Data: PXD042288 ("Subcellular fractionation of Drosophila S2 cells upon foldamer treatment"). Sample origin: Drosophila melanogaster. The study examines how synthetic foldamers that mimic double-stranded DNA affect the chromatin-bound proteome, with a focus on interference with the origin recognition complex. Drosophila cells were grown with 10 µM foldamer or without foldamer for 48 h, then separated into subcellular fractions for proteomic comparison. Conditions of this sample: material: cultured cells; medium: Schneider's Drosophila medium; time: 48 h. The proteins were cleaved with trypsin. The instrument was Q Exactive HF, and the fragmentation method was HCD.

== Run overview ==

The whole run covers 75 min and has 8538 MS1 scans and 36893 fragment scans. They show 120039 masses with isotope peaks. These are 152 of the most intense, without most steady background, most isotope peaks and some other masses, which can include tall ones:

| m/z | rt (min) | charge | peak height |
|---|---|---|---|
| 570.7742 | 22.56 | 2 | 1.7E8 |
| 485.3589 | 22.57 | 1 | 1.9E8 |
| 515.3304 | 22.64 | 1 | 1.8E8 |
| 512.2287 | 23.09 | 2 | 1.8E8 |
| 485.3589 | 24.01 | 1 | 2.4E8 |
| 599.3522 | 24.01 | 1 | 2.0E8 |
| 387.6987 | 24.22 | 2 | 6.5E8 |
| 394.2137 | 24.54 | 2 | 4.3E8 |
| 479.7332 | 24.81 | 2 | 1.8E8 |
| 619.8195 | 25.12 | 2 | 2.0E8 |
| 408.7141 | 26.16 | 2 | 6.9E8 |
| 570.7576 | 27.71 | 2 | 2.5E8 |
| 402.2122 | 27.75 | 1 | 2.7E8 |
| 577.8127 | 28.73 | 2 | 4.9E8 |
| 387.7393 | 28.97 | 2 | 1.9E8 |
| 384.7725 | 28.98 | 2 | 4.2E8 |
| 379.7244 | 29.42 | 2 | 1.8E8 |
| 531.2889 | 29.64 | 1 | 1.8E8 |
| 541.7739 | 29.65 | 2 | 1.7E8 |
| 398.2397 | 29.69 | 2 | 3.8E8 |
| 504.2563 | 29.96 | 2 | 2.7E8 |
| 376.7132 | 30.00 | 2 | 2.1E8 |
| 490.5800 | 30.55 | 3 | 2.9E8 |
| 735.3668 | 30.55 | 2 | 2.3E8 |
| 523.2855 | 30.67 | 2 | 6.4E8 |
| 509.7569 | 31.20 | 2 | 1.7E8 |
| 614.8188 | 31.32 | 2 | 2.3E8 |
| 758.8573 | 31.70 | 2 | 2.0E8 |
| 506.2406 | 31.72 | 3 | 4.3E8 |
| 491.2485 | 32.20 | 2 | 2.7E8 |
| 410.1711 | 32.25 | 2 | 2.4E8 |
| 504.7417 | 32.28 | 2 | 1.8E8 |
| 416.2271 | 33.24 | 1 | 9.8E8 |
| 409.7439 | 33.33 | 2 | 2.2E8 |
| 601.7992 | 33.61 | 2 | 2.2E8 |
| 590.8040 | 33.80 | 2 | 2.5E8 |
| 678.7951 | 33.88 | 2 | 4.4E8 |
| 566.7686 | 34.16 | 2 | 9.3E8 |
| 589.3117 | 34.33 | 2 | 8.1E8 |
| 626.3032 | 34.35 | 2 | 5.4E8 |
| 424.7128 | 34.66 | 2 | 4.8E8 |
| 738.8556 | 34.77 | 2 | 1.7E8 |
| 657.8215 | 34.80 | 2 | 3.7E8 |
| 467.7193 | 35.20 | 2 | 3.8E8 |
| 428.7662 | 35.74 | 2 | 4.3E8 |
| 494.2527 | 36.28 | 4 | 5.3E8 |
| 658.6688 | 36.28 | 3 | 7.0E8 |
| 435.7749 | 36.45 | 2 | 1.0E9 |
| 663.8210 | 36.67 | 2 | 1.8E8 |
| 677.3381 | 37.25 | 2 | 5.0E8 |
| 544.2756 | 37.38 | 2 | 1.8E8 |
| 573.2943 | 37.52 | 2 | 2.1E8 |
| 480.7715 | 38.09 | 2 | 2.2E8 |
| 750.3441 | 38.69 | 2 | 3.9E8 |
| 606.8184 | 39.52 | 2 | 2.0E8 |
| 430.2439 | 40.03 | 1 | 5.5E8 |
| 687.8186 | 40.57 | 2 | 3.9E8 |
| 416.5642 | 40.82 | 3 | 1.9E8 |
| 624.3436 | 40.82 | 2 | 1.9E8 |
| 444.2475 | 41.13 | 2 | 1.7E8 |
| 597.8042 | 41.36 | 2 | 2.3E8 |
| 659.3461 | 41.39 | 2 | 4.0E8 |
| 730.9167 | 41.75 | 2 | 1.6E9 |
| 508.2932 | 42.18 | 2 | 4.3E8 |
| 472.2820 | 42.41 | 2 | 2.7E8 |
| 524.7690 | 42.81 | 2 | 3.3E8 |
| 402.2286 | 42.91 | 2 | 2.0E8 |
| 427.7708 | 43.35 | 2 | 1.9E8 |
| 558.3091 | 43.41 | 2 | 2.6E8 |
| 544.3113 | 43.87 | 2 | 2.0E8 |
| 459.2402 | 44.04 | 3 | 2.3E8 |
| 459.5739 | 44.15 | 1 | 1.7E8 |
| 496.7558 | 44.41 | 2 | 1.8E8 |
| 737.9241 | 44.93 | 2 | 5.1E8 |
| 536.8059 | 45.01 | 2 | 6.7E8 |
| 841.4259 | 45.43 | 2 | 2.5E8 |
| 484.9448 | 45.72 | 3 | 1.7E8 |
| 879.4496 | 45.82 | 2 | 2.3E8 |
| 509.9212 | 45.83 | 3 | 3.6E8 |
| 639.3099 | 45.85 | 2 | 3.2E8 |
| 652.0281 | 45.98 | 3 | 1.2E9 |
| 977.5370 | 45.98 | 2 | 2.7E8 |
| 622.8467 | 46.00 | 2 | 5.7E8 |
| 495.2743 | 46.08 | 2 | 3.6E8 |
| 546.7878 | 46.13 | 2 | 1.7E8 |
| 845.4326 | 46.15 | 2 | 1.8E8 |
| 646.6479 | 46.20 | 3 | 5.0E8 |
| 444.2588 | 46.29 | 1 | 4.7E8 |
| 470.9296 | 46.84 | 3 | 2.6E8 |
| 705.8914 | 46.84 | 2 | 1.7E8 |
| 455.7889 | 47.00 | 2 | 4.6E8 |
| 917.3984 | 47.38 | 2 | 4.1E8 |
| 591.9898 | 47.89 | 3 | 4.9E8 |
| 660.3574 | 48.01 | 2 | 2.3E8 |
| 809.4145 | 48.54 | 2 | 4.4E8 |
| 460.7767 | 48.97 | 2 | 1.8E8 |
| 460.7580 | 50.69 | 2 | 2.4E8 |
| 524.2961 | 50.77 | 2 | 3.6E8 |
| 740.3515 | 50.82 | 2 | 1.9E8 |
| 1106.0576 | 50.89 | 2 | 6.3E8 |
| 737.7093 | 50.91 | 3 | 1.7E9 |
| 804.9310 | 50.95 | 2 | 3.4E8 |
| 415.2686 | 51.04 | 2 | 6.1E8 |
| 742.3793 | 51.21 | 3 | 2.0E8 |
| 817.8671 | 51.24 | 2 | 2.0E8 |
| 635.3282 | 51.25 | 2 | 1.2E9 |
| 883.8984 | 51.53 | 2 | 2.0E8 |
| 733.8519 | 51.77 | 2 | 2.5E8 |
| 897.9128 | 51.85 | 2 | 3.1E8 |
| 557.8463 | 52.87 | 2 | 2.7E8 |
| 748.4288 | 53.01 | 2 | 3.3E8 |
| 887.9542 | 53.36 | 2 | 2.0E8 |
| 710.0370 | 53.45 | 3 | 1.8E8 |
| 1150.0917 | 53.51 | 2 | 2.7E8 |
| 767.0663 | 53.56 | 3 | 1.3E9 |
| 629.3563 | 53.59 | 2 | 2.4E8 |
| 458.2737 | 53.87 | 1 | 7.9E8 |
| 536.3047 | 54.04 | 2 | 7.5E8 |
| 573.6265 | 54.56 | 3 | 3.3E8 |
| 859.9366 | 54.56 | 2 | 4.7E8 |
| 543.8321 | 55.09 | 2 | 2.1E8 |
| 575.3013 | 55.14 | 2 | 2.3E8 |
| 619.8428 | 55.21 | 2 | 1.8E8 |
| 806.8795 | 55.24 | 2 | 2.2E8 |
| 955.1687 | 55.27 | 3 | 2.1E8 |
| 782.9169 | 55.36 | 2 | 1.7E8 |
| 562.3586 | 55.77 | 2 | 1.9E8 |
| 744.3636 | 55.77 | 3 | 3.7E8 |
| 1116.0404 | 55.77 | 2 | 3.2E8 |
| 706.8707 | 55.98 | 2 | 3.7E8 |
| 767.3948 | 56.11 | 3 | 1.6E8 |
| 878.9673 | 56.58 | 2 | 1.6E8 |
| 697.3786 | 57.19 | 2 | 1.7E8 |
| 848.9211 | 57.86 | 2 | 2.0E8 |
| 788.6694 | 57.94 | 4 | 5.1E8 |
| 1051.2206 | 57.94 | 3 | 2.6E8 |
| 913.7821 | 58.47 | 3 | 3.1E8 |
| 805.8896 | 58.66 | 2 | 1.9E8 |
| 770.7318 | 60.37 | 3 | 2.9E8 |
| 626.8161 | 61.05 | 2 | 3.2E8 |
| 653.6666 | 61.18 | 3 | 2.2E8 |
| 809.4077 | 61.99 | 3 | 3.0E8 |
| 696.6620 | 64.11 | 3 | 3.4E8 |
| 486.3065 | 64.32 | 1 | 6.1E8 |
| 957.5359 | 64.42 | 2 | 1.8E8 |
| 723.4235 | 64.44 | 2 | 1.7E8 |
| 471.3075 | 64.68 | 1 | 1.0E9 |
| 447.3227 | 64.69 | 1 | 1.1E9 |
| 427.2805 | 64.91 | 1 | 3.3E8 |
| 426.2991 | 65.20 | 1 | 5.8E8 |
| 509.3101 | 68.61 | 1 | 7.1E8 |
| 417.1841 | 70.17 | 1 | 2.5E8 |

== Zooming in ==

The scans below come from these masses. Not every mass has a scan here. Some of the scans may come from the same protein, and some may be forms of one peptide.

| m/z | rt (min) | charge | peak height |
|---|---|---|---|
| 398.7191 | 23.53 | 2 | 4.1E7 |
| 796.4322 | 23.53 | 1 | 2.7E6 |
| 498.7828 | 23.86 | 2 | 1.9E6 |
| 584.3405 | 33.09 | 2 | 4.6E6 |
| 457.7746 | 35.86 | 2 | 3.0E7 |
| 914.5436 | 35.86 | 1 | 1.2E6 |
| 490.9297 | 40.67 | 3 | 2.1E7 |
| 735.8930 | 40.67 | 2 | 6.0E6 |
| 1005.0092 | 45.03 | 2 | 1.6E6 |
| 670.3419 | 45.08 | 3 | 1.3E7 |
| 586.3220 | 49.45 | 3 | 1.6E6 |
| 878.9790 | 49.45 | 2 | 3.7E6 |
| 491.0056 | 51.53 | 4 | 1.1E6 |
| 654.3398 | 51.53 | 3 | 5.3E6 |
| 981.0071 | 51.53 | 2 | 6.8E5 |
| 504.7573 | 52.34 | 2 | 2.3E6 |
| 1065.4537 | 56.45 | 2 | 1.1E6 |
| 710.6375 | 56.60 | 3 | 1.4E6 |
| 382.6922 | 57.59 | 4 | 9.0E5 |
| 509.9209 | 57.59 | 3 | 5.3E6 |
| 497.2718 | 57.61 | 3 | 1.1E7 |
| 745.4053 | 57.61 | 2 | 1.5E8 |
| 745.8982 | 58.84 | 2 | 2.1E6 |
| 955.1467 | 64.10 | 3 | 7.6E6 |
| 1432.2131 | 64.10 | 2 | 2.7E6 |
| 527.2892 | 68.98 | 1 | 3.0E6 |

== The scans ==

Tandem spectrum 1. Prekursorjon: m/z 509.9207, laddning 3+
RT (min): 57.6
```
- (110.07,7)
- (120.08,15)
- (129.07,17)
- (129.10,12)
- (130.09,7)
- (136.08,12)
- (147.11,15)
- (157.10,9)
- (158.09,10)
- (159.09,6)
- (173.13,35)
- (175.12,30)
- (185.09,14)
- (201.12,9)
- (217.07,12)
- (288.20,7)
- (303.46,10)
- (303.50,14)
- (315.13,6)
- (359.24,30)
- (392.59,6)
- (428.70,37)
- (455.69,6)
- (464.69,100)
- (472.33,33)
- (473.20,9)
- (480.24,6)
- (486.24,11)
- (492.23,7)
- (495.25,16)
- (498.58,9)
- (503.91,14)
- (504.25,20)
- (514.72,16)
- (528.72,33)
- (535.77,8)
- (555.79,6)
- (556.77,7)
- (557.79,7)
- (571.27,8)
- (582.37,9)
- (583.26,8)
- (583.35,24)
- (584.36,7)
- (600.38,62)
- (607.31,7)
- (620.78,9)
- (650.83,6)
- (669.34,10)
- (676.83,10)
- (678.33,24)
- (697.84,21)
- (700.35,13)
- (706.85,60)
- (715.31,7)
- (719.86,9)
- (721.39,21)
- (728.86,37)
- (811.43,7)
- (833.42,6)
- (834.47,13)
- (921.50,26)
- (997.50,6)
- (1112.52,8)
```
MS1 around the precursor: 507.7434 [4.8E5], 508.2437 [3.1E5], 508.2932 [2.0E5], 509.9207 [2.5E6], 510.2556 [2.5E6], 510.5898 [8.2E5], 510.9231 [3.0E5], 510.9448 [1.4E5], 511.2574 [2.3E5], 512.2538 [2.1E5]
ID: AGGEVLTFDQLALR plus a calcium ion in place of two protons (+37.947 Da), site not determined (highly likely, 90%)
Source protein: Large ribosomal subunit protein eL18 (RpL18, Q9VS34)
Assignments:
175.12,y1 +R
288.20,y2 +L
359.24,y3 +A
472.33,y4 +L
600.38,y5 +Q
557.79,y9^2
607.31,y10^2 +V
700.35,y12^2 +GE
728.86,y13^2 +G
486.24,y13^3
129.07,b2 +AG
315.13,b4 +GE
583.35,y5-NH3
492.23,y8-H2O^2
719.86,y13-H2O^2
158.09,a3
503.91,prec-H2O^3
504.25,prec-NH3^3
120.08,imm(F)

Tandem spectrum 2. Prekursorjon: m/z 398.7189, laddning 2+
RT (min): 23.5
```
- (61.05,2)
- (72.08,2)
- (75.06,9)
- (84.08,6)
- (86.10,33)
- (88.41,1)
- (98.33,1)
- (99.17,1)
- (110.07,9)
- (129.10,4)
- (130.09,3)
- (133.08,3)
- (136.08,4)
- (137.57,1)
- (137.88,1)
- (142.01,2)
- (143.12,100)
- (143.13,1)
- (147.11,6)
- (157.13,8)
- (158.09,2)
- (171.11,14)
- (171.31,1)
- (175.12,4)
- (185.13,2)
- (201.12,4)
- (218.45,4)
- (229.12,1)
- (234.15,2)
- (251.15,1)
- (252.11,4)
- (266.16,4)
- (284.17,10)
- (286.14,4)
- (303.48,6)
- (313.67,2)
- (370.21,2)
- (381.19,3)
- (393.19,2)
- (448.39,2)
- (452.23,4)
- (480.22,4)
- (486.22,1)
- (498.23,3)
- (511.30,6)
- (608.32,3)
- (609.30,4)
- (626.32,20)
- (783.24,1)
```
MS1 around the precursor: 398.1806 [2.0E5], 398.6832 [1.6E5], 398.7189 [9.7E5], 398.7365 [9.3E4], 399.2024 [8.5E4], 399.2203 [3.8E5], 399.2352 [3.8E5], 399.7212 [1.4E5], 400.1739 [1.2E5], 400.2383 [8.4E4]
ID: GIDINHK (almost certain, 98%)
Source protein: Large ribosomal subunit protein eL18 (RpL18, Q9VS34)
Assignments:
147.11,y1 +K
284.17,y2 +H
511.30,y4 +IN
626.32,y5 +D
313.67,y5^2
370.21,y6^2 +I
171.11,b2 +GI
286.14,b3 +D
129.10,y1-H2O
130.09,y1-NH3
266.16,y2-H2O
381.19,y3-NH3
608.32,y5-H2O
609.30,y5-NH3
143.12,a2
201.12,internal-ID-CO
229.12,internal-ID
252.11,internal-NH
480.22,internal-DINH
84.08,imm(K-NH3)
86.10,imm(L/I)
110.07,imm(H)

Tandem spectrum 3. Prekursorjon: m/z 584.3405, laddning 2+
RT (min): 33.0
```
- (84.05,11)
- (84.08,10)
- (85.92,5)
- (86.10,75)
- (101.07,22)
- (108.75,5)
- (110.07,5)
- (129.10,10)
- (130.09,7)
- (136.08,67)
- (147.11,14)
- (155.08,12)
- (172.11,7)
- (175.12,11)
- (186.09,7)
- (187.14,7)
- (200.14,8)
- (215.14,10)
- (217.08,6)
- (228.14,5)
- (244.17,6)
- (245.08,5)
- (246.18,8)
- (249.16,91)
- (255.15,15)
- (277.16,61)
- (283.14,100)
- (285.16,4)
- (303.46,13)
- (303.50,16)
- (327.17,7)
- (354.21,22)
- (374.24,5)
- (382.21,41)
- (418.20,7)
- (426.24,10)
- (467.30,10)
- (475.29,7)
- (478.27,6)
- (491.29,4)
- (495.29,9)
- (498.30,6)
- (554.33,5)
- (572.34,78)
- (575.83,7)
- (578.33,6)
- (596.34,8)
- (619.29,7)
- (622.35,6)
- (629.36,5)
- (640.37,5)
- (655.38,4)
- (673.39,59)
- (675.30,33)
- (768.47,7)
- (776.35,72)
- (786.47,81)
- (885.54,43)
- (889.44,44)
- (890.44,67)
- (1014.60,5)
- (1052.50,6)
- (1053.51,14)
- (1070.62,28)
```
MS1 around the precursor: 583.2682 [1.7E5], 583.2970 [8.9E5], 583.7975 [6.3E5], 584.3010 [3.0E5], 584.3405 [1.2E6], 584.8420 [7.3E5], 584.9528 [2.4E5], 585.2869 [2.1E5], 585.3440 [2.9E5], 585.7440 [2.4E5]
ID: PGQVLTPTQVK (almost certain, 99%)
Source protein: GH25425p (Dmel\CG6180, Q9VK60)
Assignments:
147.11,y1 +K
246.18,y2 +V
374.24,y3 +Q
475.29,y4 +T
572.34,y5 +P
673.39,y6 +T
786.47,y7 +L
885.54,y8 +V
1070.62,y10 +GQ
155.08,b2 +PG
283.14,b3 +Q
382.21,b4 +V
495.29,b5 +L
596.34,b6 +T
129.10,y1-H2O
130.09,y1-NH3
554.33,y5-H2O
655.38,y6-H2O
768.47,y7-H2O
498.30,y9-H2O^2
478.27,b5-NH3
578.33,b6-H2O
255.15,a3
354.21,a4
467.30,a5
575.83,prec-NH3^2
186.09,internal-GQ
187.14,internal-LT-CO
200.14,internal-QV-CO
215.14,internal-LT
228.14,internal-QV
285.16,internal-GQV
327.17,internal-PTQ
426.24,internal-PTQV
84.05,imm(Q-NH3)
84.08,imm(K-NH3)
86.10,imm(L/I)
101.07,imm(Q)

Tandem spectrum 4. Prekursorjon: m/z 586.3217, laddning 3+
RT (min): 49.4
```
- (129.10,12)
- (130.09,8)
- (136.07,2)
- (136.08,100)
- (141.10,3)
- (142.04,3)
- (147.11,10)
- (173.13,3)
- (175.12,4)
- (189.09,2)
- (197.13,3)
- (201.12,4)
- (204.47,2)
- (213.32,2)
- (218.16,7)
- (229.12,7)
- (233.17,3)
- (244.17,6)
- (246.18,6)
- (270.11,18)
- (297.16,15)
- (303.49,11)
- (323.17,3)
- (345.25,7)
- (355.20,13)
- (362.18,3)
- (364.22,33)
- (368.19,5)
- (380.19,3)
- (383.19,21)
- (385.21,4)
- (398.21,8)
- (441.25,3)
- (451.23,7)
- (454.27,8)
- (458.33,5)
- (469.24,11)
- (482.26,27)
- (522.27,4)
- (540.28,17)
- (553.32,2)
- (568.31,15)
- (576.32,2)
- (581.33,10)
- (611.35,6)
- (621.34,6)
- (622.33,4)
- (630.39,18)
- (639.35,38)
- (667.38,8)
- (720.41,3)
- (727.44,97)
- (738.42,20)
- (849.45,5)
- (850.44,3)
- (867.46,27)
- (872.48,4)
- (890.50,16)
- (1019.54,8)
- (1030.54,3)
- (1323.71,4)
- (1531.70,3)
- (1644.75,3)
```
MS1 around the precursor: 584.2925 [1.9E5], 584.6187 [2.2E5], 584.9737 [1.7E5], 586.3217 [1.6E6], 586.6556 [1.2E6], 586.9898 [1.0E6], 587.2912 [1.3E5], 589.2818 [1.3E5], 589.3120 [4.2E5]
ID: APAQTAVVEYPGDIVVK (almost certain, 98%)
Source protein: GH25425p (Dmel\CG6180, Q9VK60)
Assignments:
147.11,y1 +K
246.18,y2 +V
345.25,y3 +V
173.13,y3^2
458.33,y4 +I
630.39,y6 +GD
727.44,y7 +P
364.22,y7^2
890.50,y8 +Y
1019.54,y9 +E
368.19,b4
469.24,b5 +T
540.28,b6 +A
639.35,b7 +V
738.42,b8 +V
867.46,b9 +E
129.10,y1-H2O
130.09,y1-NH3
451.23,b5-H2O
522.27,b6-H2O
621.34,b7-H2O
720.41,b8-H2O
849.45,b9-H2O
141.10,a2
441.25,a5
611.35,a7
201.12,internal-VE-CO
229.12,internal-VE
270.11,internal-PGD
297.16,internal-PAQ
383.19,internal-PGDI
385.21,internal-GDIV
398.21,internal-PAQT
482.26,internal-PGDIV
568.31,internal-PAQTAV
581.33,internal-PGDIVV
136.08,imm(Y)

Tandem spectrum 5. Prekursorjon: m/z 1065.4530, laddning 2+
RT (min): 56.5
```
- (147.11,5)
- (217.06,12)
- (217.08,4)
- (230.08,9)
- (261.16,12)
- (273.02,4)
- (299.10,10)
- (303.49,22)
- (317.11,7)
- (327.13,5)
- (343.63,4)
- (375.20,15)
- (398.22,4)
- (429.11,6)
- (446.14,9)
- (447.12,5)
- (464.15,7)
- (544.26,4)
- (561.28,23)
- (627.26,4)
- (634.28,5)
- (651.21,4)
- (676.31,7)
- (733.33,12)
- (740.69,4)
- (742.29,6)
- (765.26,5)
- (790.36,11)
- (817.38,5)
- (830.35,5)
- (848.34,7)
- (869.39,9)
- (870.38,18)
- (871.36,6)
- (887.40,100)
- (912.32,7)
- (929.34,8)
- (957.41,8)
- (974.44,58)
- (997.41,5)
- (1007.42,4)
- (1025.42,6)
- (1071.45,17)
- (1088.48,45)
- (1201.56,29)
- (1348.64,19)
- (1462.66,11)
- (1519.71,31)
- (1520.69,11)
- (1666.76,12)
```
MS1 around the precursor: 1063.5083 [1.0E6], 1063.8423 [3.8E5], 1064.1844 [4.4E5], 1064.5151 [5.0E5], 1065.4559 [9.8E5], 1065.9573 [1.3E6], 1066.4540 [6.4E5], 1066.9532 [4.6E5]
ID: DNSM[Oxidation]FGNFLNSPGGDWNNK (almost certain, 99%)
Source protein: Cytosolic Prostaglandin E synthase (cPges, Q9VH95)
Assignments:
147.11,y1 +K
261.16,y2 +N
375.20,y3 +N
561.28,y4 +W
676.31,y5 +D
733.33,y6 +G
790.36,y7 +G
887.40,y8 +P
974.44,y9 +S
1088.48,y10 +N
1201.56,y11 +L
1348.64,y12 +F
1462.66,y13 +N
1519.71,y14 +G
1666.76,y15 +F
230.08,b2 +DN
317.11,b3 +S
464.15,b4 +M[Oxidation]
929.34,b8
544.26,y4-NH3
869.39,y8-H2O
870.38,y8-NH3
957.41,y9-NH3
1071.45,y10-NH3
299.10,b3-H2O
446.14,b4-H2O
447.12,b4-NH3
651.21,b6-NH3
765.26,b7-NH3
912.32,b8-NH3
1025.42,b9-NH3
327.13,internal-PGGD
627.26,internal-PGGDWN

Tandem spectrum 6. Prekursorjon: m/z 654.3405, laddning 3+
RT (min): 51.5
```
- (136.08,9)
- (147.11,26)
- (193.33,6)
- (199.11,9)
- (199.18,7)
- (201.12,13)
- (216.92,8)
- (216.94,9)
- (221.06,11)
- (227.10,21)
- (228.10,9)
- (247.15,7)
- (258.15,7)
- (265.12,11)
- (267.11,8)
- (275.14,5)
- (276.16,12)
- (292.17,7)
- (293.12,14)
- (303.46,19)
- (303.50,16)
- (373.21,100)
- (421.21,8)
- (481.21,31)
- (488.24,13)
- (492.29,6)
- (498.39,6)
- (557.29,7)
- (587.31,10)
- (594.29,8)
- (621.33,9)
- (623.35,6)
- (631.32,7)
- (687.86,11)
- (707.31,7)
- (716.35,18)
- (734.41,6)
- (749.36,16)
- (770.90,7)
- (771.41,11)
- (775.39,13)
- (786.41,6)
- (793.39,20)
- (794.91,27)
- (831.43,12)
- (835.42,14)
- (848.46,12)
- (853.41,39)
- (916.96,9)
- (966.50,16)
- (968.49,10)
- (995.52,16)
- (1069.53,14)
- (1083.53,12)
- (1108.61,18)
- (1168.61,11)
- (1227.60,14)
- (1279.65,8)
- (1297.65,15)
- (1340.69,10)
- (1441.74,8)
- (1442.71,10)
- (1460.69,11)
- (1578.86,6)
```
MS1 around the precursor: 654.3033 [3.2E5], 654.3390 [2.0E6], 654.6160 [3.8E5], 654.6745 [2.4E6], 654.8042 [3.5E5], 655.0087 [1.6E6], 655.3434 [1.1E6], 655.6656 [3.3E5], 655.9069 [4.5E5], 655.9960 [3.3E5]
ID: KYEVTLNFLHEVDPEK (almost certain, 99%)
Source protein: Cytosolic Prostaglandin E synthase (cPges, Q9VH95)
Assignments:
147.11,y1 +K
276.16,y2 +E
373.21,y3 +P
488.24,y4 +D
587.31,y5 +V
716.35,y6 +E
853.41,y7 +H
966.50,y8 +L
557.29,y9^2 +F
1227.60,y10 +N
1340.69,y11 +L
1441.74,y12 +T
770.90,y13^2 +V
835.42,y14^2 +E
916.96,y15^2 +Y
292.17,b2 +KY
421.21,b3 +E
621.33,b5 +VT
734.41,b6 +L
848.46,b7 +N
995.52,b8 +F
1108.61,b9 +L
623.35,b10^2 +H
687.86,b11^2 +E
794.91,b13^2 +VD
258.15,y2-H2O
275.14,b2-NH3
831.43,b7-NH3
786.41,b13-NH3^2
199.11,internal-PE-CO
201.12,internal-VT
227.10,internal-PE
265.12,internal-YE-CO
267.11,internal-HE
293.12,internal-YE
481.21,internal-HEVD
136.08,imm(Y)

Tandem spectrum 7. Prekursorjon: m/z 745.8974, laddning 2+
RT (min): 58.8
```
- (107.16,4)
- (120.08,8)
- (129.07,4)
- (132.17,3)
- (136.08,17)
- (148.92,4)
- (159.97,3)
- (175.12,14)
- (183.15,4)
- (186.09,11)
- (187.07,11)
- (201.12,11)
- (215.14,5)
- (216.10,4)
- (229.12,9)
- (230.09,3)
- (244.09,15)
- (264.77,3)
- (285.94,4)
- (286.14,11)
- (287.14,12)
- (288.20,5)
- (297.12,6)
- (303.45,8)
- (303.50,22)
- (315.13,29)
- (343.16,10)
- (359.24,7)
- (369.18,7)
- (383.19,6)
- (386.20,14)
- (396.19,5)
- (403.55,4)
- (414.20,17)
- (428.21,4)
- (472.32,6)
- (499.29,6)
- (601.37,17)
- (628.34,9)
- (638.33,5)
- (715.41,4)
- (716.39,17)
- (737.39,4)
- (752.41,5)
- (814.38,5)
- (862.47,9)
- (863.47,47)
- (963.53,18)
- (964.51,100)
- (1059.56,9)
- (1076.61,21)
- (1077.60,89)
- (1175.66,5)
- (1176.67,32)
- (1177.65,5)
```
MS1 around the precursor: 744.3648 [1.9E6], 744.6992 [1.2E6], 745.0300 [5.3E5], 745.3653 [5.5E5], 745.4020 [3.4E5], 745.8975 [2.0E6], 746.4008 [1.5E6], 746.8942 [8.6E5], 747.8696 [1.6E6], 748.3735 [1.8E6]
Relative to scan 1, the neutral mass is about 36.96 Da lighter. Shared peaks include scan 1's b2, b4, y1, y2, y3 and y4.
ID: AGGEVLTFDQ[Deamidated]LALR (almost certain, 99%)
Source protein: Large ribosomal subunit protein eL18 (RpL18, Q9VS34)
Assignments:
175.12,y1 +R
288.20,y2 +L
359.24,y3 +A
472.32,y4 +L
601.37,y5 +Q[Deamidated]
716.39,y6 +D
863.47,y7 +F
964.51,y8 +T
1077.60,y9 +L
1176.67,y10 +V
129.07,b2 +AG
186.09,b3 +G
315.13,b4 +E
414.20,b5 +V
628.34,b7 +LT
297.12,b4-H2O
396.19,b5-H2O
287.14,a4
386.20,a5
737.39,prec-NH3^2
187.07,internal-GE
201.12,internal-EV-CO
215.14,internal-LT
229.12,internal-EV
244.09,internal-GGE
286.14,internal-GEV
343.16,internal-GGEV
120.08,imm(F)

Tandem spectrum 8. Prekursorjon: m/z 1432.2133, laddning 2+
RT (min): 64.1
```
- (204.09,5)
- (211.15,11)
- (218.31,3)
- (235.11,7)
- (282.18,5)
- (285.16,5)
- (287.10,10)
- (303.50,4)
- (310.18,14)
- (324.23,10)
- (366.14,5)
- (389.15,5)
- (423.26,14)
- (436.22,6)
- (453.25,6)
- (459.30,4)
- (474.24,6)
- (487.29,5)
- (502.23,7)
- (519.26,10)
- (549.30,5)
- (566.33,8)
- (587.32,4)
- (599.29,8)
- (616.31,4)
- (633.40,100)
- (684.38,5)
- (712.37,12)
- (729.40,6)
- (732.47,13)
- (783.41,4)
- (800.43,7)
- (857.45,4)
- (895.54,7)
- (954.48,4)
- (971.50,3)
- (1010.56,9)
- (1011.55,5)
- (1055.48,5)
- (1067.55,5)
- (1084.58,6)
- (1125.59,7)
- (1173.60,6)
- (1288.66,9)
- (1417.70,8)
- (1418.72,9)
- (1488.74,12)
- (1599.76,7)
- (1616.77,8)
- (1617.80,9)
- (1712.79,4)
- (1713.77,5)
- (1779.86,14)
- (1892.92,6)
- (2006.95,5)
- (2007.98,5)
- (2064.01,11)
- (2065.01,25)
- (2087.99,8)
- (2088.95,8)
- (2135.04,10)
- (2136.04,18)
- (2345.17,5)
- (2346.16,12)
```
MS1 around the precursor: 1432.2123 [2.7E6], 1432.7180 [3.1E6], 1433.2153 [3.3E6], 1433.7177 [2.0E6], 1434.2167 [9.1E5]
ID: YALGNPIAGNLYQAEYDDYVPILYK (almost certain, 99%)
Source protein: GH25425p (Dmel\CG6180, Q9VK60)
Assignments:
310.18,y2 +YK
423.26,y3 +L
633.40,y5 +PI
732.47,y6 +V
895.54,y7 +Y
1010.56,y8 +D
1125.59,y9 +D
1288.66,y10 +Y
1417.70,y11 +E
1488.74,y12 +A
1616.77,y13 +Q
1779.86,y14 +Y
1892.92,y15 +L
2006.95,y16 +N
2064.01,y17 +G
2135.04,y18 +A
2345.17,y20 +PI
235.11,b2 +YA
519.26,b5 +LGN
616.31,b6 +P
729.40,b7 +I
800.43,b8 +A
857.45,b9 +G
971.50,b10 +N
1084.58,b11 +L
1599.76,y13-NH3
502.23,b5-NH3
599.29,b6-NH3
712.37,b7-NH3
783.41,b8-NH3
954.48,b10-NH3
1067.55,b11-NH3
211.15,internal-PI
282.18,internal-PIA
285.16,internal-LGN
324.23,internal-PIL
453.25,internal-PIAGN
487.29,internal-PILY
566.33,internal-PIAGNL
2065.01,y17+i
2136.04,y18+i
2346.16,y20+i

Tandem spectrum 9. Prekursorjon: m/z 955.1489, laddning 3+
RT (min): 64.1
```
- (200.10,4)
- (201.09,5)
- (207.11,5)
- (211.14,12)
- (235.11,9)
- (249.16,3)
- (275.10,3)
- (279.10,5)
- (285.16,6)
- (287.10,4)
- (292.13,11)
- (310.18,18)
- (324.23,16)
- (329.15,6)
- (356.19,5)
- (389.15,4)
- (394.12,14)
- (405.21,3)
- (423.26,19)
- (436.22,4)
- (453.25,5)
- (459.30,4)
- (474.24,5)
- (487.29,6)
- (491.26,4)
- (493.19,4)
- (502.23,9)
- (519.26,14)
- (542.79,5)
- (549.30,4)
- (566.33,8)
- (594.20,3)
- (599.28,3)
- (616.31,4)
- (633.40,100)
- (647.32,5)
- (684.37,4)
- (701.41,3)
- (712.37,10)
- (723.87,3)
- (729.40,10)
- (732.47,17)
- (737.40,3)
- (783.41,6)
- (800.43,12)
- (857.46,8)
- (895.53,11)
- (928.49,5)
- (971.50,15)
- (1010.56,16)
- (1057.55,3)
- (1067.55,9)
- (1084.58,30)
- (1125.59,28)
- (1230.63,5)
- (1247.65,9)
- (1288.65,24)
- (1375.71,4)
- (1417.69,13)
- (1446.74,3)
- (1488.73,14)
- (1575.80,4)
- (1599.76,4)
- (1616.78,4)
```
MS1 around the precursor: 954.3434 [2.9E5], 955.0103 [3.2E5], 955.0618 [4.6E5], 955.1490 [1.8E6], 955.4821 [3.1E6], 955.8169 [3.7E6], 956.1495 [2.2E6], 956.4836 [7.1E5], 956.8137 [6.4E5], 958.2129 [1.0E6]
The same neutral mass as scan 8, at another charge and at about the same time. Shared peaks include that scan's y6, y7, y8, y9, y10, y11, y12 and y13.
ID: YALGNPIAGNLYQAEYDDYVPILYK (almost certain, 98%)
Source protein: GH25425p (Dmel\CG6180, Q9VK60)
Assignments:
310.18,y2 +YK
423.26,y3 +L
633.40,y5 +PI
732.47,y6 +V
895.53,y7 +Y
1010.56,y8 +D
1125.59,y9 +D
1288.65,y10 +Y
1417.69,y11 +E
1488.73,y12 +A
1616.78,y13 +Q
235.11,b2 +YA
405.21,b4 +LG
519.26,b5 +N
616.31,b6 +P
729.40,b7 +I
800.43,b8 +A
857.46,b9 +G
971.50,b10 +N
1084.58,b11 +L
1247.65,b12 +Y
1375.71,b13 +Q
1446.74,b14 +A
1575.80,b15 +E
1599.76,y13-NH3
502.23,b5-NH3
599.28,b6-NH3
712.37,b7-NH3
783.41,b8-NH3
1067.55,b11-NH3
1230.63,b12-NH3
207.11,a2
491.26,a5
200.10,internal-QA
201.09,internal-AE
211.14,internal-PI
279.10,internal-YD
285.16,internal-LGN
292.13,internal-YQ
324.23,internal-PIL
329.15,internal-QAE
356.19,internal-ALGN
394.12,internal-YDD
453.25,internal-PIAGN
487.29,internal-PILY
493.19,internal-DDYV
566.33,internal-PIAGNL

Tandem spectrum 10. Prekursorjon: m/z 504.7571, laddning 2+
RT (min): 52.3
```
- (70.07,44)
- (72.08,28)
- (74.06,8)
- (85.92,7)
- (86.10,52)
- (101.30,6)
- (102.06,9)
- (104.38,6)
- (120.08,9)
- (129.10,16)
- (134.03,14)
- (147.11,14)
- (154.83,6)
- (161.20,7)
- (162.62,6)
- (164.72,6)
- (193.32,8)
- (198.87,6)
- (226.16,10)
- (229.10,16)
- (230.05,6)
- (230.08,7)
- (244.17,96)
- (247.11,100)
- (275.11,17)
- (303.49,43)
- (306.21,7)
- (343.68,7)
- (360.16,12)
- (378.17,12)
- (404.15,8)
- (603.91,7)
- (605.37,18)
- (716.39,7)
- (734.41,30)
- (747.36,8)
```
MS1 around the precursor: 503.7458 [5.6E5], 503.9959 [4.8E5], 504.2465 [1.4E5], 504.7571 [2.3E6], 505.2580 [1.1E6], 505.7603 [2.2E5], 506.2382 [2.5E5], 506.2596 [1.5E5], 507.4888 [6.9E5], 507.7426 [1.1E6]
ID: C[+58.0055]LEFTIPK (highly likely, 90%)
Source protein: Cytosolic Prostaglandin E synthase (cPges, Q9VH95)
Assignments:
147.11,y1 +K
244.17,y2 +P
605.37,y5 +FTI
734.41,y6 +E
275.11,b2 +C[+58.0055]L
404.15,b3 +E
129.10,y1-H2O
226.16,y2-H2O
716.39,y6-H2O
134.03,a1
247.11,a2
360.16,internal-EFT-H2O
378.17,internal-EFT
70.07,imm(P)
74.06,imm(T)
86.10,imm(L/I)
102.06,imm(E)
120.08,imm(F)

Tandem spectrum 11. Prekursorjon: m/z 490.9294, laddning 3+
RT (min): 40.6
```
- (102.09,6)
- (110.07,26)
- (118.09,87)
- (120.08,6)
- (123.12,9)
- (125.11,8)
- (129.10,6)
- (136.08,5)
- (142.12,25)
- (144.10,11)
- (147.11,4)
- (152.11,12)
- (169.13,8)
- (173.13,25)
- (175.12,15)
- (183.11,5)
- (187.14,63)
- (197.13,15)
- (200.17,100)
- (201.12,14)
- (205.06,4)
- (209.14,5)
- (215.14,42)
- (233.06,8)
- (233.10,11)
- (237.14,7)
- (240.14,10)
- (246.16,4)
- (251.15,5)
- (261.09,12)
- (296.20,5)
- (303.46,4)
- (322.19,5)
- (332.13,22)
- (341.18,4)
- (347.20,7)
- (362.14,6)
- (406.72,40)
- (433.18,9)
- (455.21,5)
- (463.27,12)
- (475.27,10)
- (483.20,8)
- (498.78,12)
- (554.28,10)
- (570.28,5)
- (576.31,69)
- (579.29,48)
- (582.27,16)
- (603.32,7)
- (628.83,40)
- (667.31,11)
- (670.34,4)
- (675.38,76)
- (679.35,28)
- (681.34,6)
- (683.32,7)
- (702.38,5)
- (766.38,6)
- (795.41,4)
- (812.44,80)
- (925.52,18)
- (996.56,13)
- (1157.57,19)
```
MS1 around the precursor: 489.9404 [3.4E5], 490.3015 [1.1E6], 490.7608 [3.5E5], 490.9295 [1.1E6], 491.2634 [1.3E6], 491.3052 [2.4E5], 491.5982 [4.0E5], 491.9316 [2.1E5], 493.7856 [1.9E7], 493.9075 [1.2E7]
ID: LTVC[+58.0055]ALHVTQTAR (highly likely, 90%)
Source protein: Large ribosomal subunit protein eL18 (RpL18, Q9VS34)
Assignments:
175.12,y1 +R
246.16,y2 +A
347.20,y3 +T
475.27,y4 +Q
576.31,y5 +T
675.38,y6 +V
812.44,y7 +H
406.72,y7^2
925.52,y8 +L
463.27,y8^2
996.56,y9 +A
498.78,y9^2
1157.57,y10 +C[+58.0055]
579.29,y10^2
628.83,y11^2 +V
679.35,y12^2 +T
215.14,b2 +LT
795.41,y7-NH3
570.28,y10-H2O^2
670.34,y12-H2O^2
197.13,b2-H2O
296.20,b3-H2O
554.28,b10-NH3^2
187.14,a2
173.13,internal-TV-CO
183.11,internal-TV-H2O
201.12,internal-TV
205.06,internal-C[+58.0055]A-CO
209.14,internal-HV-CO
233.06,internal-C[+58.0055]A
233.10,internal-VC[+58.0055]-CO
237.14,internal-HV
251.15,internal-LH
261.09,internal-VC[+58.0055]
322.19,internal-ALH
332.13,internal-VC[+58.0055]A
362.14,internal-TVC[+58.0055]
433.18,internal-TVC[+58.0055]A
483.20,internal-C[+58.0055]ALH
110.07,imm(H)

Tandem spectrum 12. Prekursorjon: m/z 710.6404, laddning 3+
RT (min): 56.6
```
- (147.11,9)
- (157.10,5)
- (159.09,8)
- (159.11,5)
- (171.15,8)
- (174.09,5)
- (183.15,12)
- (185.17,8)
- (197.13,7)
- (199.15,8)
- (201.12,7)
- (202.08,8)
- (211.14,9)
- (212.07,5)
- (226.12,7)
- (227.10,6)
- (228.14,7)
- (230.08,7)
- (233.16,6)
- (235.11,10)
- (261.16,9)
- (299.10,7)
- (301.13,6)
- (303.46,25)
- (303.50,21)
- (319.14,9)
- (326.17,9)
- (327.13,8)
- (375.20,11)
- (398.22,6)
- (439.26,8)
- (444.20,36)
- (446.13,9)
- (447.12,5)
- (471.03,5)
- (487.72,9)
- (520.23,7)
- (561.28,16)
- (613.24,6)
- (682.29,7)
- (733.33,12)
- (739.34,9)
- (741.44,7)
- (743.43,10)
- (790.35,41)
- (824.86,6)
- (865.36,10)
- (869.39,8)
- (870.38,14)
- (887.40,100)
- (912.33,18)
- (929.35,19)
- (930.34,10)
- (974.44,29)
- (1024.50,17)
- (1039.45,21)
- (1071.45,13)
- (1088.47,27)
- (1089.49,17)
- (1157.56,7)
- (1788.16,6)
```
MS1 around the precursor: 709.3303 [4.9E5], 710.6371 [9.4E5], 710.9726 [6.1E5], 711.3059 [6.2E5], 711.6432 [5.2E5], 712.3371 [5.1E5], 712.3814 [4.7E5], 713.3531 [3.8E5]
Same neutral mass as scan 5, at another charge and at about the same time. Recurring here: that scan's y2, y3, y4, y6, y7, y8, y9 and y10.
ID: DNSM[Oxidation]FGNFLNSPGGDWNNK (almost certain, 99%)
Source protein: Cytosolic Prostaglandin E synthase (cPges, Q9VH95)
Assignments:
147.11,y1 +K
261.16,y2 +N
375.20,y3 +N
561.28,y4 +W
733.33,y6 +GD
790.35,y7 +G
887.40,y8 +P
444.20,y8^2
974.44,y9 +S
487.72,y9^2
1088.47,y10 +N
230.08,b2 +DN
929.35,b8
869.39,y8-H2O
870.38,y8-NH3
1071.45,y10-NH3
212.07,b2-H2O
299.10,b3-H2O
446.13,b4-H2O
447.12,b4-NH3
865.36,b8-CH4SO
912.33,b8-NH3
202.08,a2
228.14,internal-LN
301.13,internal-WN
319.14,internal-FGN
327.13,internal-PGGD
159.09,imm(W)

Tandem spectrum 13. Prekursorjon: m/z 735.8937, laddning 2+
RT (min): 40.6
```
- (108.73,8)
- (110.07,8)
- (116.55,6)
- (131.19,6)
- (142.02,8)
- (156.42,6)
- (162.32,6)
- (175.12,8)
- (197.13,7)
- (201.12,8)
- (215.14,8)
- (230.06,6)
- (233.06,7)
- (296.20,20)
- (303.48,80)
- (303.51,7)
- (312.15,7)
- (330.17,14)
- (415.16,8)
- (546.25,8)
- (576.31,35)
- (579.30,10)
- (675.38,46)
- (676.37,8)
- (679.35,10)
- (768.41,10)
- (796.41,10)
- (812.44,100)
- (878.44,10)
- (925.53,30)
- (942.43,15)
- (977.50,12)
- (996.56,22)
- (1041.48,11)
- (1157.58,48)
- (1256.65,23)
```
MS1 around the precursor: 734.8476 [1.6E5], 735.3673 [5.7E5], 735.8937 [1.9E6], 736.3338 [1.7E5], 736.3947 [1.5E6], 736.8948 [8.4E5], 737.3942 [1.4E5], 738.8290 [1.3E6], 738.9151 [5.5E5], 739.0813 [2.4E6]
The same neutral mass as scan 11, in a different charge state and at about the same time. Recurring here: scan 11's y5, y6, y7, y8, y9, y10, y10^2 and y12^2.
ID: LTVC[+58.0055]ALHVTQTAR (highly likely, 90%)
Source protein: Large ribosomal subunit protein eL18 (RpL18, Q9VS34)
Assignments:
175.12,y1 +R
576.31,y5
675.38,y6 +V
812.44,y7 +H
925.53,y8 +L
996.56,y9 +A
1157.58,y10 +C[+58.0055]
579.30,y10^2
1256.65,y11 +V
679.35,y12^2 +T
215.14,b2 +LT
546.25,b5 +VC[+58.0055]A
796.41,b7 +LH
197.13,b2-H2O
296.20,b3-H2O
768.41,a7
233.06,internal-C[+58.0055]A
110.07,imm(H)

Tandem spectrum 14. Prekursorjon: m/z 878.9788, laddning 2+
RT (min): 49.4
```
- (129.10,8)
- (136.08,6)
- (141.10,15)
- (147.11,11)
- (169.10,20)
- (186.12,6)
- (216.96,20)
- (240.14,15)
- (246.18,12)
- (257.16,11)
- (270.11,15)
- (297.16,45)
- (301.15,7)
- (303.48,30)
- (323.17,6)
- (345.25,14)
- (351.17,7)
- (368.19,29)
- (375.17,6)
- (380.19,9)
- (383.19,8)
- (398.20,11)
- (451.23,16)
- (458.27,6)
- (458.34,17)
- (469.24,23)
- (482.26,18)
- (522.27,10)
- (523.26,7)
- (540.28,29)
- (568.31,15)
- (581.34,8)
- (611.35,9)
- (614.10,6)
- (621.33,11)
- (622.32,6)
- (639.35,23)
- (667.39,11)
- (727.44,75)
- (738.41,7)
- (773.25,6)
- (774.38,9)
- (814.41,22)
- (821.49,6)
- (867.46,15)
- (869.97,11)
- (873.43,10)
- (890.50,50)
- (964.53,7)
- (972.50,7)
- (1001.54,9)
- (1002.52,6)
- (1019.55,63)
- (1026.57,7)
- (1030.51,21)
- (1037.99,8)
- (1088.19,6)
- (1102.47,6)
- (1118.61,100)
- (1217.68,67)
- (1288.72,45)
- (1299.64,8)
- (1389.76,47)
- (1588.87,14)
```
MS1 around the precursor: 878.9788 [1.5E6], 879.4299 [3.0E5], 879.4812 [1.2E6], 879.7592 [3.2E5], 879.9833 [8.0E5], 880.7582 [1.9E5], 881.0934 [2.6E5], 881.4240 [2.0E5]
The same neutral mass as scan 4, at another charge and at about the same time. Shared peaks include that scan's b9, y1, y2, y3, y4, y7, y8 and y9.
ID: APAQTAVVEYPGDIVVK (almost certain, 99%)
Source protein: GH25425p (Dmel\CG6180, Q9VK60)
Assignments:
147.11,y1 +K
246.18,y2 +V
345.25,y3 +V
458.34,y4 +I
727.44,y7 +PGD
890.50,y8 +Y
1019.55,y9 +E
1118.61,y10 +V
1217.68,y11 +V
1288.72,y12 +A
1389.76,y13 +T
1588.87,y15 +AQ
169.10,b2 +AP
240.14,b3 +A
368.19,b4 +Q
469.24,b5 +T
540.28,b6 +A
639.35,b7 +V
738.41,b8 +V
867.46,b9 +E
1030.51,b10 +Y
1299.64,b13 +PGD
129.10,y1-H2O
1001.54,y9-H2O
1002.52,y9-NH3
351.17,b4-NH3
451.23,b5-H2O
522.27,b6-H2O
621.33,b7-H2O
622.32,b7-NH3
141.10,a2
611.35,a7
869.97,prec-H2O^2
270.11,internal-PGD
297.16,internal-PAQ
301.15,internal-AQT
383.19,internal-PGDI
398.20,internal-PAQT
482.26,internal-PGDIV
568.31,internal-PAQTAV
581.34,internal-PGDIVV
136.08,imm(Y)

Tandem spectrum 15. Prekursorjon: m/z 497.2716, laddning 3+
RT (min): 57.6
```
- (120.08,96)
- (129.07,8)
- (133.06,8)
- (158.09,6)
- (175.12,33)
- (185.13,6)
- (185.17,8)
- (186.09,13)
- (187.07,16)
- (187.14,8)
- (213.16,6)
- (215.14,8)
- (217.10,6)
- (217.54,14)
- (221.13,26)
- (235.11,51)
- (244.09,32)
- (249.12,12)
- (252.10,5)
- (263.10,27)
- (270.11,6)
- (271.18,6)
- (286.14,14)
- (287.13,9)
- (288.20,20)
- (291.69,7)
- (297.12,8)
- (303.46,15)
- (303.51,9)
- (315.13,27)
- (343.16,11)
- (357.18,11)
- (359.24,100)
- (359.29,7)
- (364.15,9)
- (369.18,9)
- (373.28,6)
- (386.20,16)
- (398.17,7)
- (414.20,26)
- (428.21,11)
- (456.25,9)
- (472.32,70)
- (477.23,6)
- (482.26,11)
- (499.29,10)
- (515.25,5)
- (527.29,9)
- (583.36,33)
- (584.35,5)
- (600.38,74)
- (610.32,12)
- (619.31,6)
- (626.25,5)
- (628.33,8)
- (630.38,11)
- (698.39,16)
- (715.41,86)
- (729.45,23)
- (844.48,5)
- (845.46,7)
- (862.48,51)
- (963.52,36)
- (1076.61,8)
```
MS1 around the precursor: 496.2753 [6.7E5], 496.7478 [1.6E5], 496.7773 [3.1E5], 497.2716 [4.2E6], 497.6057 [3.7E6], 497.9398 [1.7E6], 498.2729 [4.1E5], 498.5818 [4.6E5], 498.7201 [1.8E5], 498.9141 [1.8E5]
Against scan 7, the neutral mass is about 0.99 Da lighter. Recurring here: scan 7's b3, b4, b5, b7, y1, y2, y3 and y4. Shifted by that mass: that scan's y5 to 600.38, y6 to 715.41, y7 to 862.48, y8 to 963.52, y9 to 1076.61.
ID: AGGEVLTFDQLALR (almost certain, 99%)
Source protein: Large ribosomal subunit protein eL18 (RpL18, Q9VS34)
Assignments:
175.12,y1 +R
288.20,y2 +L
359.24,y3 +A
472.32,y4 +L
600.38,y5 +Q
715.41,y6 +D
862.48,y7 +F
963.52,y8 +T
482.26,y8^2
1076.61,y9 +L
129.07,b2 +AG
186.09,b3 +G
315.13,b4 +E
414.20,b5 +V
527.29,b6 +L
628.33,b7 +T
271.18,y2-NH3
583.36,y5-NH3
698.39,y6-NH3
845.46,y7-NH3
297.12,b4-H2O
610.32,b7-H2O
158.09,a3
287.13,a4
386.20,a5
499.29,a6
185.13,internal-LA
185.17,internal-VL-CO
187.07,internal-GE
187.14,internal-LT-CO
213.16,internal-VL
215.14,internal-LT
221.13,internal-TF-CO
235.11,internal-FD-CO
244.09,internal-DQ
249.12,internal-TF
263.10,internal-FD
286.14,internal-GEV
343.16,internal-GGEV
357.18,internal-DQL
364.15,internal-TFD
428.21,internal-DQLA
477.23,internal-LTFD
120.08,imm(F)

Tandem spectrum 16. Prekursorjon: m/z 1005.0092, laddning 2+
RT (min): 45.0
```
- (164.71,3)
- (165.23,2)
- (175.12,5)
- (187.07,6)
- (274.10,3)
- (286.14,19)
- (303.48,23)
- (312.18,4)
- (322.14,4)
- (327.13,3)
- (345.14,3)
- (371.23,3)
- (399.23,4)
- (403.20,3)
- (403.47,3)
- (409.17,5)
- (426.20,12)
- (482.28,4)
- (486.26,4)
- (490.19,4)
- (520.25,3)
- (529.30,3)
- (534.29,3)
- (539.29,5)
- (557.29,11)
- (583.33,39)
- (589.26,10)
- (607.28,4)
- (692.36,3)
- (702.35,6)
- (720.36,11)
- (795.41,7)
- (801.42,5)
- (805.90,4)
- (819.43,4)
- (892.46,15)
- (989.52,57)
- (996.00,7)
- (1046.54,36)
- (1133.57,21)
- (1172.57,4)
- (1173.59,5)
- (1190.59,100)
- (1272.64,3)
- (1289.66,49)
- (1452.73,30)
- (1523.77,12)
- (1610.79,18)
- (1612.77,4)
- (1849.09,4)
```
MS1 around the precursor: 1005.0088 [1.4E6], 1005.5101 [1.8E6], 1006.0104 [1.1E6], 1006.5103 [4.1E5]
ID: GEVLSAYVGSGPPPDTGLHR (almost certain, 99%)
Source protein: GH25425p (Dmel\CG6180, Q9VK60)
Assignments:
175.12,y1 +R
312.18,y2 +H
482.28,y4 +GL
583.33,y5 +T
795.41,y7 +PD
892.46,y8 +P
989.52,y9 +P
1046.54,y10 +G
1133.57,y11 +S
1190.59,y12 +G
1289.66,y13 +V
1452.73,y14 +Y
1523.77,y15 +A
1610.79,y16 +S
805.90,y16^2
187.07,b2 +GE
286.14,b3 +V
399.23,b4 +L
486.26,b5 +S
557.29,b6 +A
720.36,b7 +Y
819.43,b8 +V
1172.57,y12-H2O
1272.64,y13-NH3
539.29,b6-H2O
702.35,b7-H2O
801.42,b8-H2O
371.23,a4
529.30,a6
692.36,a7
996.00,prec-H2O^2
274.10,internal-DTG
322.14,internal-SAY
1173.59,y12-H2O+i

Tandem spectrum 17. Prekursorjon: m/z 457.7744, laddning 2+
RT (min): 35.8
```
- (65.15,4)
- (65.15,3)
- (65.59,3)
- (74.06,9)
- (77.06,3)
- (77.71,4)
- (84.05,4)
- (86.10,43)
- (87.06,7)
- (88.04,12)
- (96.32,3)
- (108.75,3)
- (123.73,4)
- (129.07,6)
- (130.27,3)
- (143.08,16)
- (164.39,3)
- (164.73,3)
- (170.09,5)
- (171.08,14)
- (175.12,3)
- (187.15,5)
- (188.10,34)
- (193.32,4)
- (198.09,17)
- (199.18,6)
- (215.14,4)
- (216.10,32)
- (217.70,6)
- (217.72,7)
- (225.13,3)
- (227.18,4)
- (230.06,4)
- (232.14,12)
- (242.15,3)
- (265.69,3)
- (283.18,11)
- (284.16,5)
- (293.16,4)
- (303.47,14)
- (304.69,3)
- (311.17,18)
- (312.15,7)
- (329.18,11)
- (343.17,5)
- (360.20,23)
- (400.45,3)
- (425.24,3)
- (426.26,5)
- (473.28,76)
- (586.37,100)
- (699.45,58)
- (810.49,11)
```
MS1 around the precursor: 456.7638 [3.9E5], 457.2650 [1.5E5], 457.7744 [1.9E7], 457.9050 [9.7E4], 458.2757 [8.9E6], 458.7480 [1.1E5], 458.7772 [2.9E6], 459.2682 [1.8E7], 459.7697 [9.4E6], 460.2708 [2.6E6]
ID: NTLLLQGR (almost certain, 99%)
Source protein: Large ribosomal subunit protein eL18 (RpL18, Q9VS34)
Assignments:
175.12,y1 +R
232.14,y2 +G
360.20,y3 +Q
473.28,y4 +L
586.37,y5 +L
699.45,y6 +L
216.10,b2 +NT
329.18,b3 +L
343.17,y3-NH3
198.09,b2-H2O
311.17,b3-H2O
312.15,b3-NH3
425.24,b4-NH3
87.06,a1
188.10,a2
187.15,internal-TL-CO
199.18,internal-LL-CO
215.14,internal-TL
227.18,internal-LL
242.15,internal-LQ
74.06,imm(T)
84.05,imm(Q-NH3)
86.10,imm(L/I)

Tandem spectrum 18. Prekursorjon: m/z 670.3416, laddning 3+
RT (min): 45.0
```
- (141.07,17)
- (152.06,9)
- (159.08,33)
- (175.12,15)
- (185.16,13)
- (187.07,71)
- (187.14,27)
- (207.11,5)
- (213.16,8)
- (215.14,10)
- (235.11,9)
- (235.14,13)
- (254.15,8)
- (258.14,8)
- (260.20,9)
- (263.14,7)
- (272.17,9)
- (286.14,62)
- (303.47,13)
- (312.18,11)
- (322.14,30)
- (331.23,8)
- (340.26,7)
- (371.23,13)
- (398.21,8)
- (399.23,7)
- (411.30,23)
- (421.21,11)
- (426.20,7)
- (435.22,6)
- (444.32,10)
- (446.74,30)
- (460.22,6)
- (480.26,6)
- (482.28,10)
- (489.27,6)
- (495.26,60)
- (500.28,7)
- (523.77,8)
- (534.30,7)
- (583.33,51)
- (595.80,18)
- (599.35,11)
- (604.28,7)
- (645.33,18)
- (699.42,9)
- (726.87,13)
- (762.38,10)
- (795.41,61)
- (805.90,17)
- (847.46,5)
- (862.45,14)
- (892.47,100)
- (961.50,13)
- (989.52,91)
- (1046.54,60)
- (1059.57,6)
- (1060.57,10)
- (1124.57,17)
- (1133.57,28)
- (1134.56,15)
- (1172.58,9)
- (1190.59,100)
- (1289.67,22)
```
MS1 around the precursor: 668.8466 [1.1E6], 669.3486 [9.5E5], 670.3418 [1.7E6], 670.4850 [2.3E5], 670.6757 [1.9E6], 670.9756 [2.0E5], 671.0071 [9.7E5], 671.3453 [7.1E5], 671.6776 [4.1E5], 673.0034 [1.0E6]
The same neutral mass as scan 16, at another charge and at about the same time. Shared peaks include that scan's y7, y8, y9, y10, y11, y12, y13 and y16^2.
ID: GEVLSAYVGSGPPPDTGLHR (almost certain, 99%)
Source protein: GH25425p (Dmel\CG6180, Q9VK60)
Assignments:
175.12,y1 +R
312.18,y2 +H
482.28,y4 +GL
583.33,y5 +T
795.41,y7 +PD
398.21,y7^2
892.47,y8 +P
446.74,y8^2
989.52,y9 +P
495.26,y9^2
1046.54,y10 +G
523.77,y10^2
1133.57,y11 +S
1190.59,y12 +G
595.80,y12^2
1289.67,y13 +V
645.33,y13^2
726.87,y14^2 +Y
762.38,y15^2 +A
805.90,y16^2 +S
862.45,y17^2 +L
187.07,b2 +GE
286.14,b3 +V
399.23,b4 +L
1172.58,y12-H2O
159.08,a2
258.14,a3
185.16,internal-VL-CO
207.11,internal-AY-CO
213.16,internal-VL
235.11,internal-AY
235.14,internal-YV-CO
263.14,internal-YV
322.14,internal-SAY
421.21,internal-SAYV
435.22,internal-LSAY

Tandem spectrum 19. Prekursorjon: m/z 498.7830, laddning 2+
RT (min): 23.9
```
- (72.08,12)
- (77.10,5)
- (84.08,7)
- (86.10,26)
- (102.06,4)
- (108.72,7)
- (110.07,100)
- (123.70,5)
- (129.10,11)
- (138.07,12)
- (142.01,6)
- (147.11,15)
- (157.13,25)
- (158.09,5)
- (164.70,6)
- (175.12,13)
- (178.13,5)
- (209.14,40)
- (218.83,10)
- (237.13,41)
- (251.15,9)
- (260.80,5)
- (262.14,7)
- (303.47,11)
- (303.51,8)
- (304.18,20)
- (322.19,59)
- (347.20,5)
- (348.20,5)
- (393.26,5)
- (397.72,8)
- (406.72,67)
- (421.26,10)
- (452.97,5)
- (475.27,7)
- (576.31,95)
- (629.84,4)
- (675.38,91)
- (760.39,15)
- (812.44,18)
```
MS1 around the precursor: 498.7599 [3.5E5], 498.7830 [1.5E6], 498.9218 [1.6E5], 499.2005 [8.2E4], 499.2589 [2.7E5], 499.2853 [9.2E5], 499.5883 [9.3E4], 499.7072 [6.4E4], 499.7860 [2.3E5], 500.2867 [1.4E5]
Relative to scan 11, this peptide measures about 474.21 Da lighter. Shared peaks include that scan's y1, y3, y4, y5, y6, y7 and y7^2.
ID: ALHVTQTAR (almost certain, 99%)
Source protein: Large ribosomal subunit protein eL18 (RpL18, Q9VS34)
Assignments:
175.12,y1 +R
347.20,y3 +TA
475.27,y4 +Q
576.31,y5 +T
675.38,y6 +V
812.44,y7 +H
406.72,y7^2
322.19,b3 +ALH
421.26,b4 +V
158.09,y1-NH3
397.72,y7-H2O^2
304.18,b3-H2O
157.13,a2
393.26,a4
209.14,internal-HV-CO
237.13,internal-HV
251.15,internal-LH
72.08,imm(V)
86.10,imm(L/I)
110.07,imm(H)

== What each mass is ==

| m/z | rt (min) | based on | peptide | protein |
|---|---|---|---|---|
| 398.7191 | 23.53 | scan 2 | GIDINHK | RpL18 |
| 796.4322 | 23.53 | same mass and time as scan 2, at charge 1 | GIDINHK | RpL18 |
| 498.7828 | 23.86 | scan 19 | ALHVTQTAR | RpL18 |
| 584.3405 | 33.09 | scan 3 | PGQVLTPTQVK | GH25425p (Q9VK60) |
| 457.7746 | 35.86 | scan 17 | NTLLLQGR | RpL18 |
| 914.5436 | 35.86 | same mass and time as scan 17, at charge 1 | NTLLLQGR | RpL18 |
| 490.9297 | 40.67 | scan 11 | LTVC[+58.0055]ALHVTQTAR | RpL18 |
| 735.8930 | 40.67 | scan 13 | LTVC[+58.0055]ALHVTQTAR | RpL18 |
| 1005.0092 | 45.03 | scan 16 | GEVLSAYVGSGPPPDTGLHR | GH25425p (Q9VK60) |
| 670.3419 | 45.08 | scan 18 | GEVLSAYVGSGPPPDTGLHR | GH25425p (Q9VK60) |
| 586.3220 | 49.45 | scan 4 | APAQTAVVEYPGDIVVK | GH25425p (Q9VK60) |
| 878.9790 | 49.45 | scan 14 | APAQTAVVEYPGDIVVK | GH25425p (Q9VK60) |
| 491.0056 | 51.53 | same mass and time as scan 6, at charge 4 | KYEVTLNFLHEVDPEK | cPges |
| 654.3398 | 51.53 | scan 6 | KYEVTLNFLHEVDPEK | cPges |
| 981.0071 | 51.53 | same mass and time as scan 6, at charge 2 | KYEVTLNFLHEVDPEK | cPges |
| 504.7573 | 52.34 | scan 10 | C[+58.0055]LEFTIPK | cPges |
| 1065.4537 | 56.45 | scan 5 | DNSM[Oxidation]FGNFLNSPGGDWNNK | cPges |
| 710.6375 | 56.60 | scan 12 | DNSM[Oxidation]FGNFLNSPGGDWNNK | cPges |
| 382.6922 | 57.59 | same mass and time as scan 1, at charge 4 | AGGEVLTFDQLALR plus a calcium ion in place of two protons (+37.947 Da), site not determined | RpL18 |
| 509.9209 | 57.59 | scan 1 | AGGEVLTFDQLALR + a calcium ion in place of two protons (+37.947 Da) (site open) | RpL18 |
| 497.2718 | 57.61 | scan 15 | AGGEVLTFDQLALR | RpL18 |
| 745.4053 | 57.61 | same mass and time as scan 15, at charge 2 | AGGEVLTFDQLALR | RpL18 |
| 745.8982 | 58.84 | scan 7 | AGGEVLTFDQ[Deamidated]LALR | RpL18 |
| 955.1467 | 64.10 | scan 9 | YALGNPIAGNLYQAEYDDYVPILYK | GH25425p (Q9VK60) |
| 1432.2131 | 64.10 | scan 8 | YALGNPIAGNLYQAEYDDYVPILYK | GH25425p (Q9VK60) |
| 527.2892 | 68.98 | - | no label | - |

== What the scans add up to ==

- Scans 1, 2, 7, 11, 13, 15, 17 and 19: 5 peptides of Large ribosomal subunit protein eL18 (RpL18, Q9VS34). These scans cover residues 2-8, 98-110, 116-129 and 135-142 of its 188 residues.
- Scans 3, 4, 8, 9, 14, 16 and 18: 4 peptides of GH25425p (Dmel\CG6180, Q9VK60). These scans cover residues 93-120, 171-190 and 229-253 of its 257 residues.
- Scans 5, 6, 10 and 12: 3 peptides of Cytosolic Prostaglandin E synthase (cPges, Q9VH95). These scans cover residues 54-69, 78-85 and 125-143 of its 184 residues.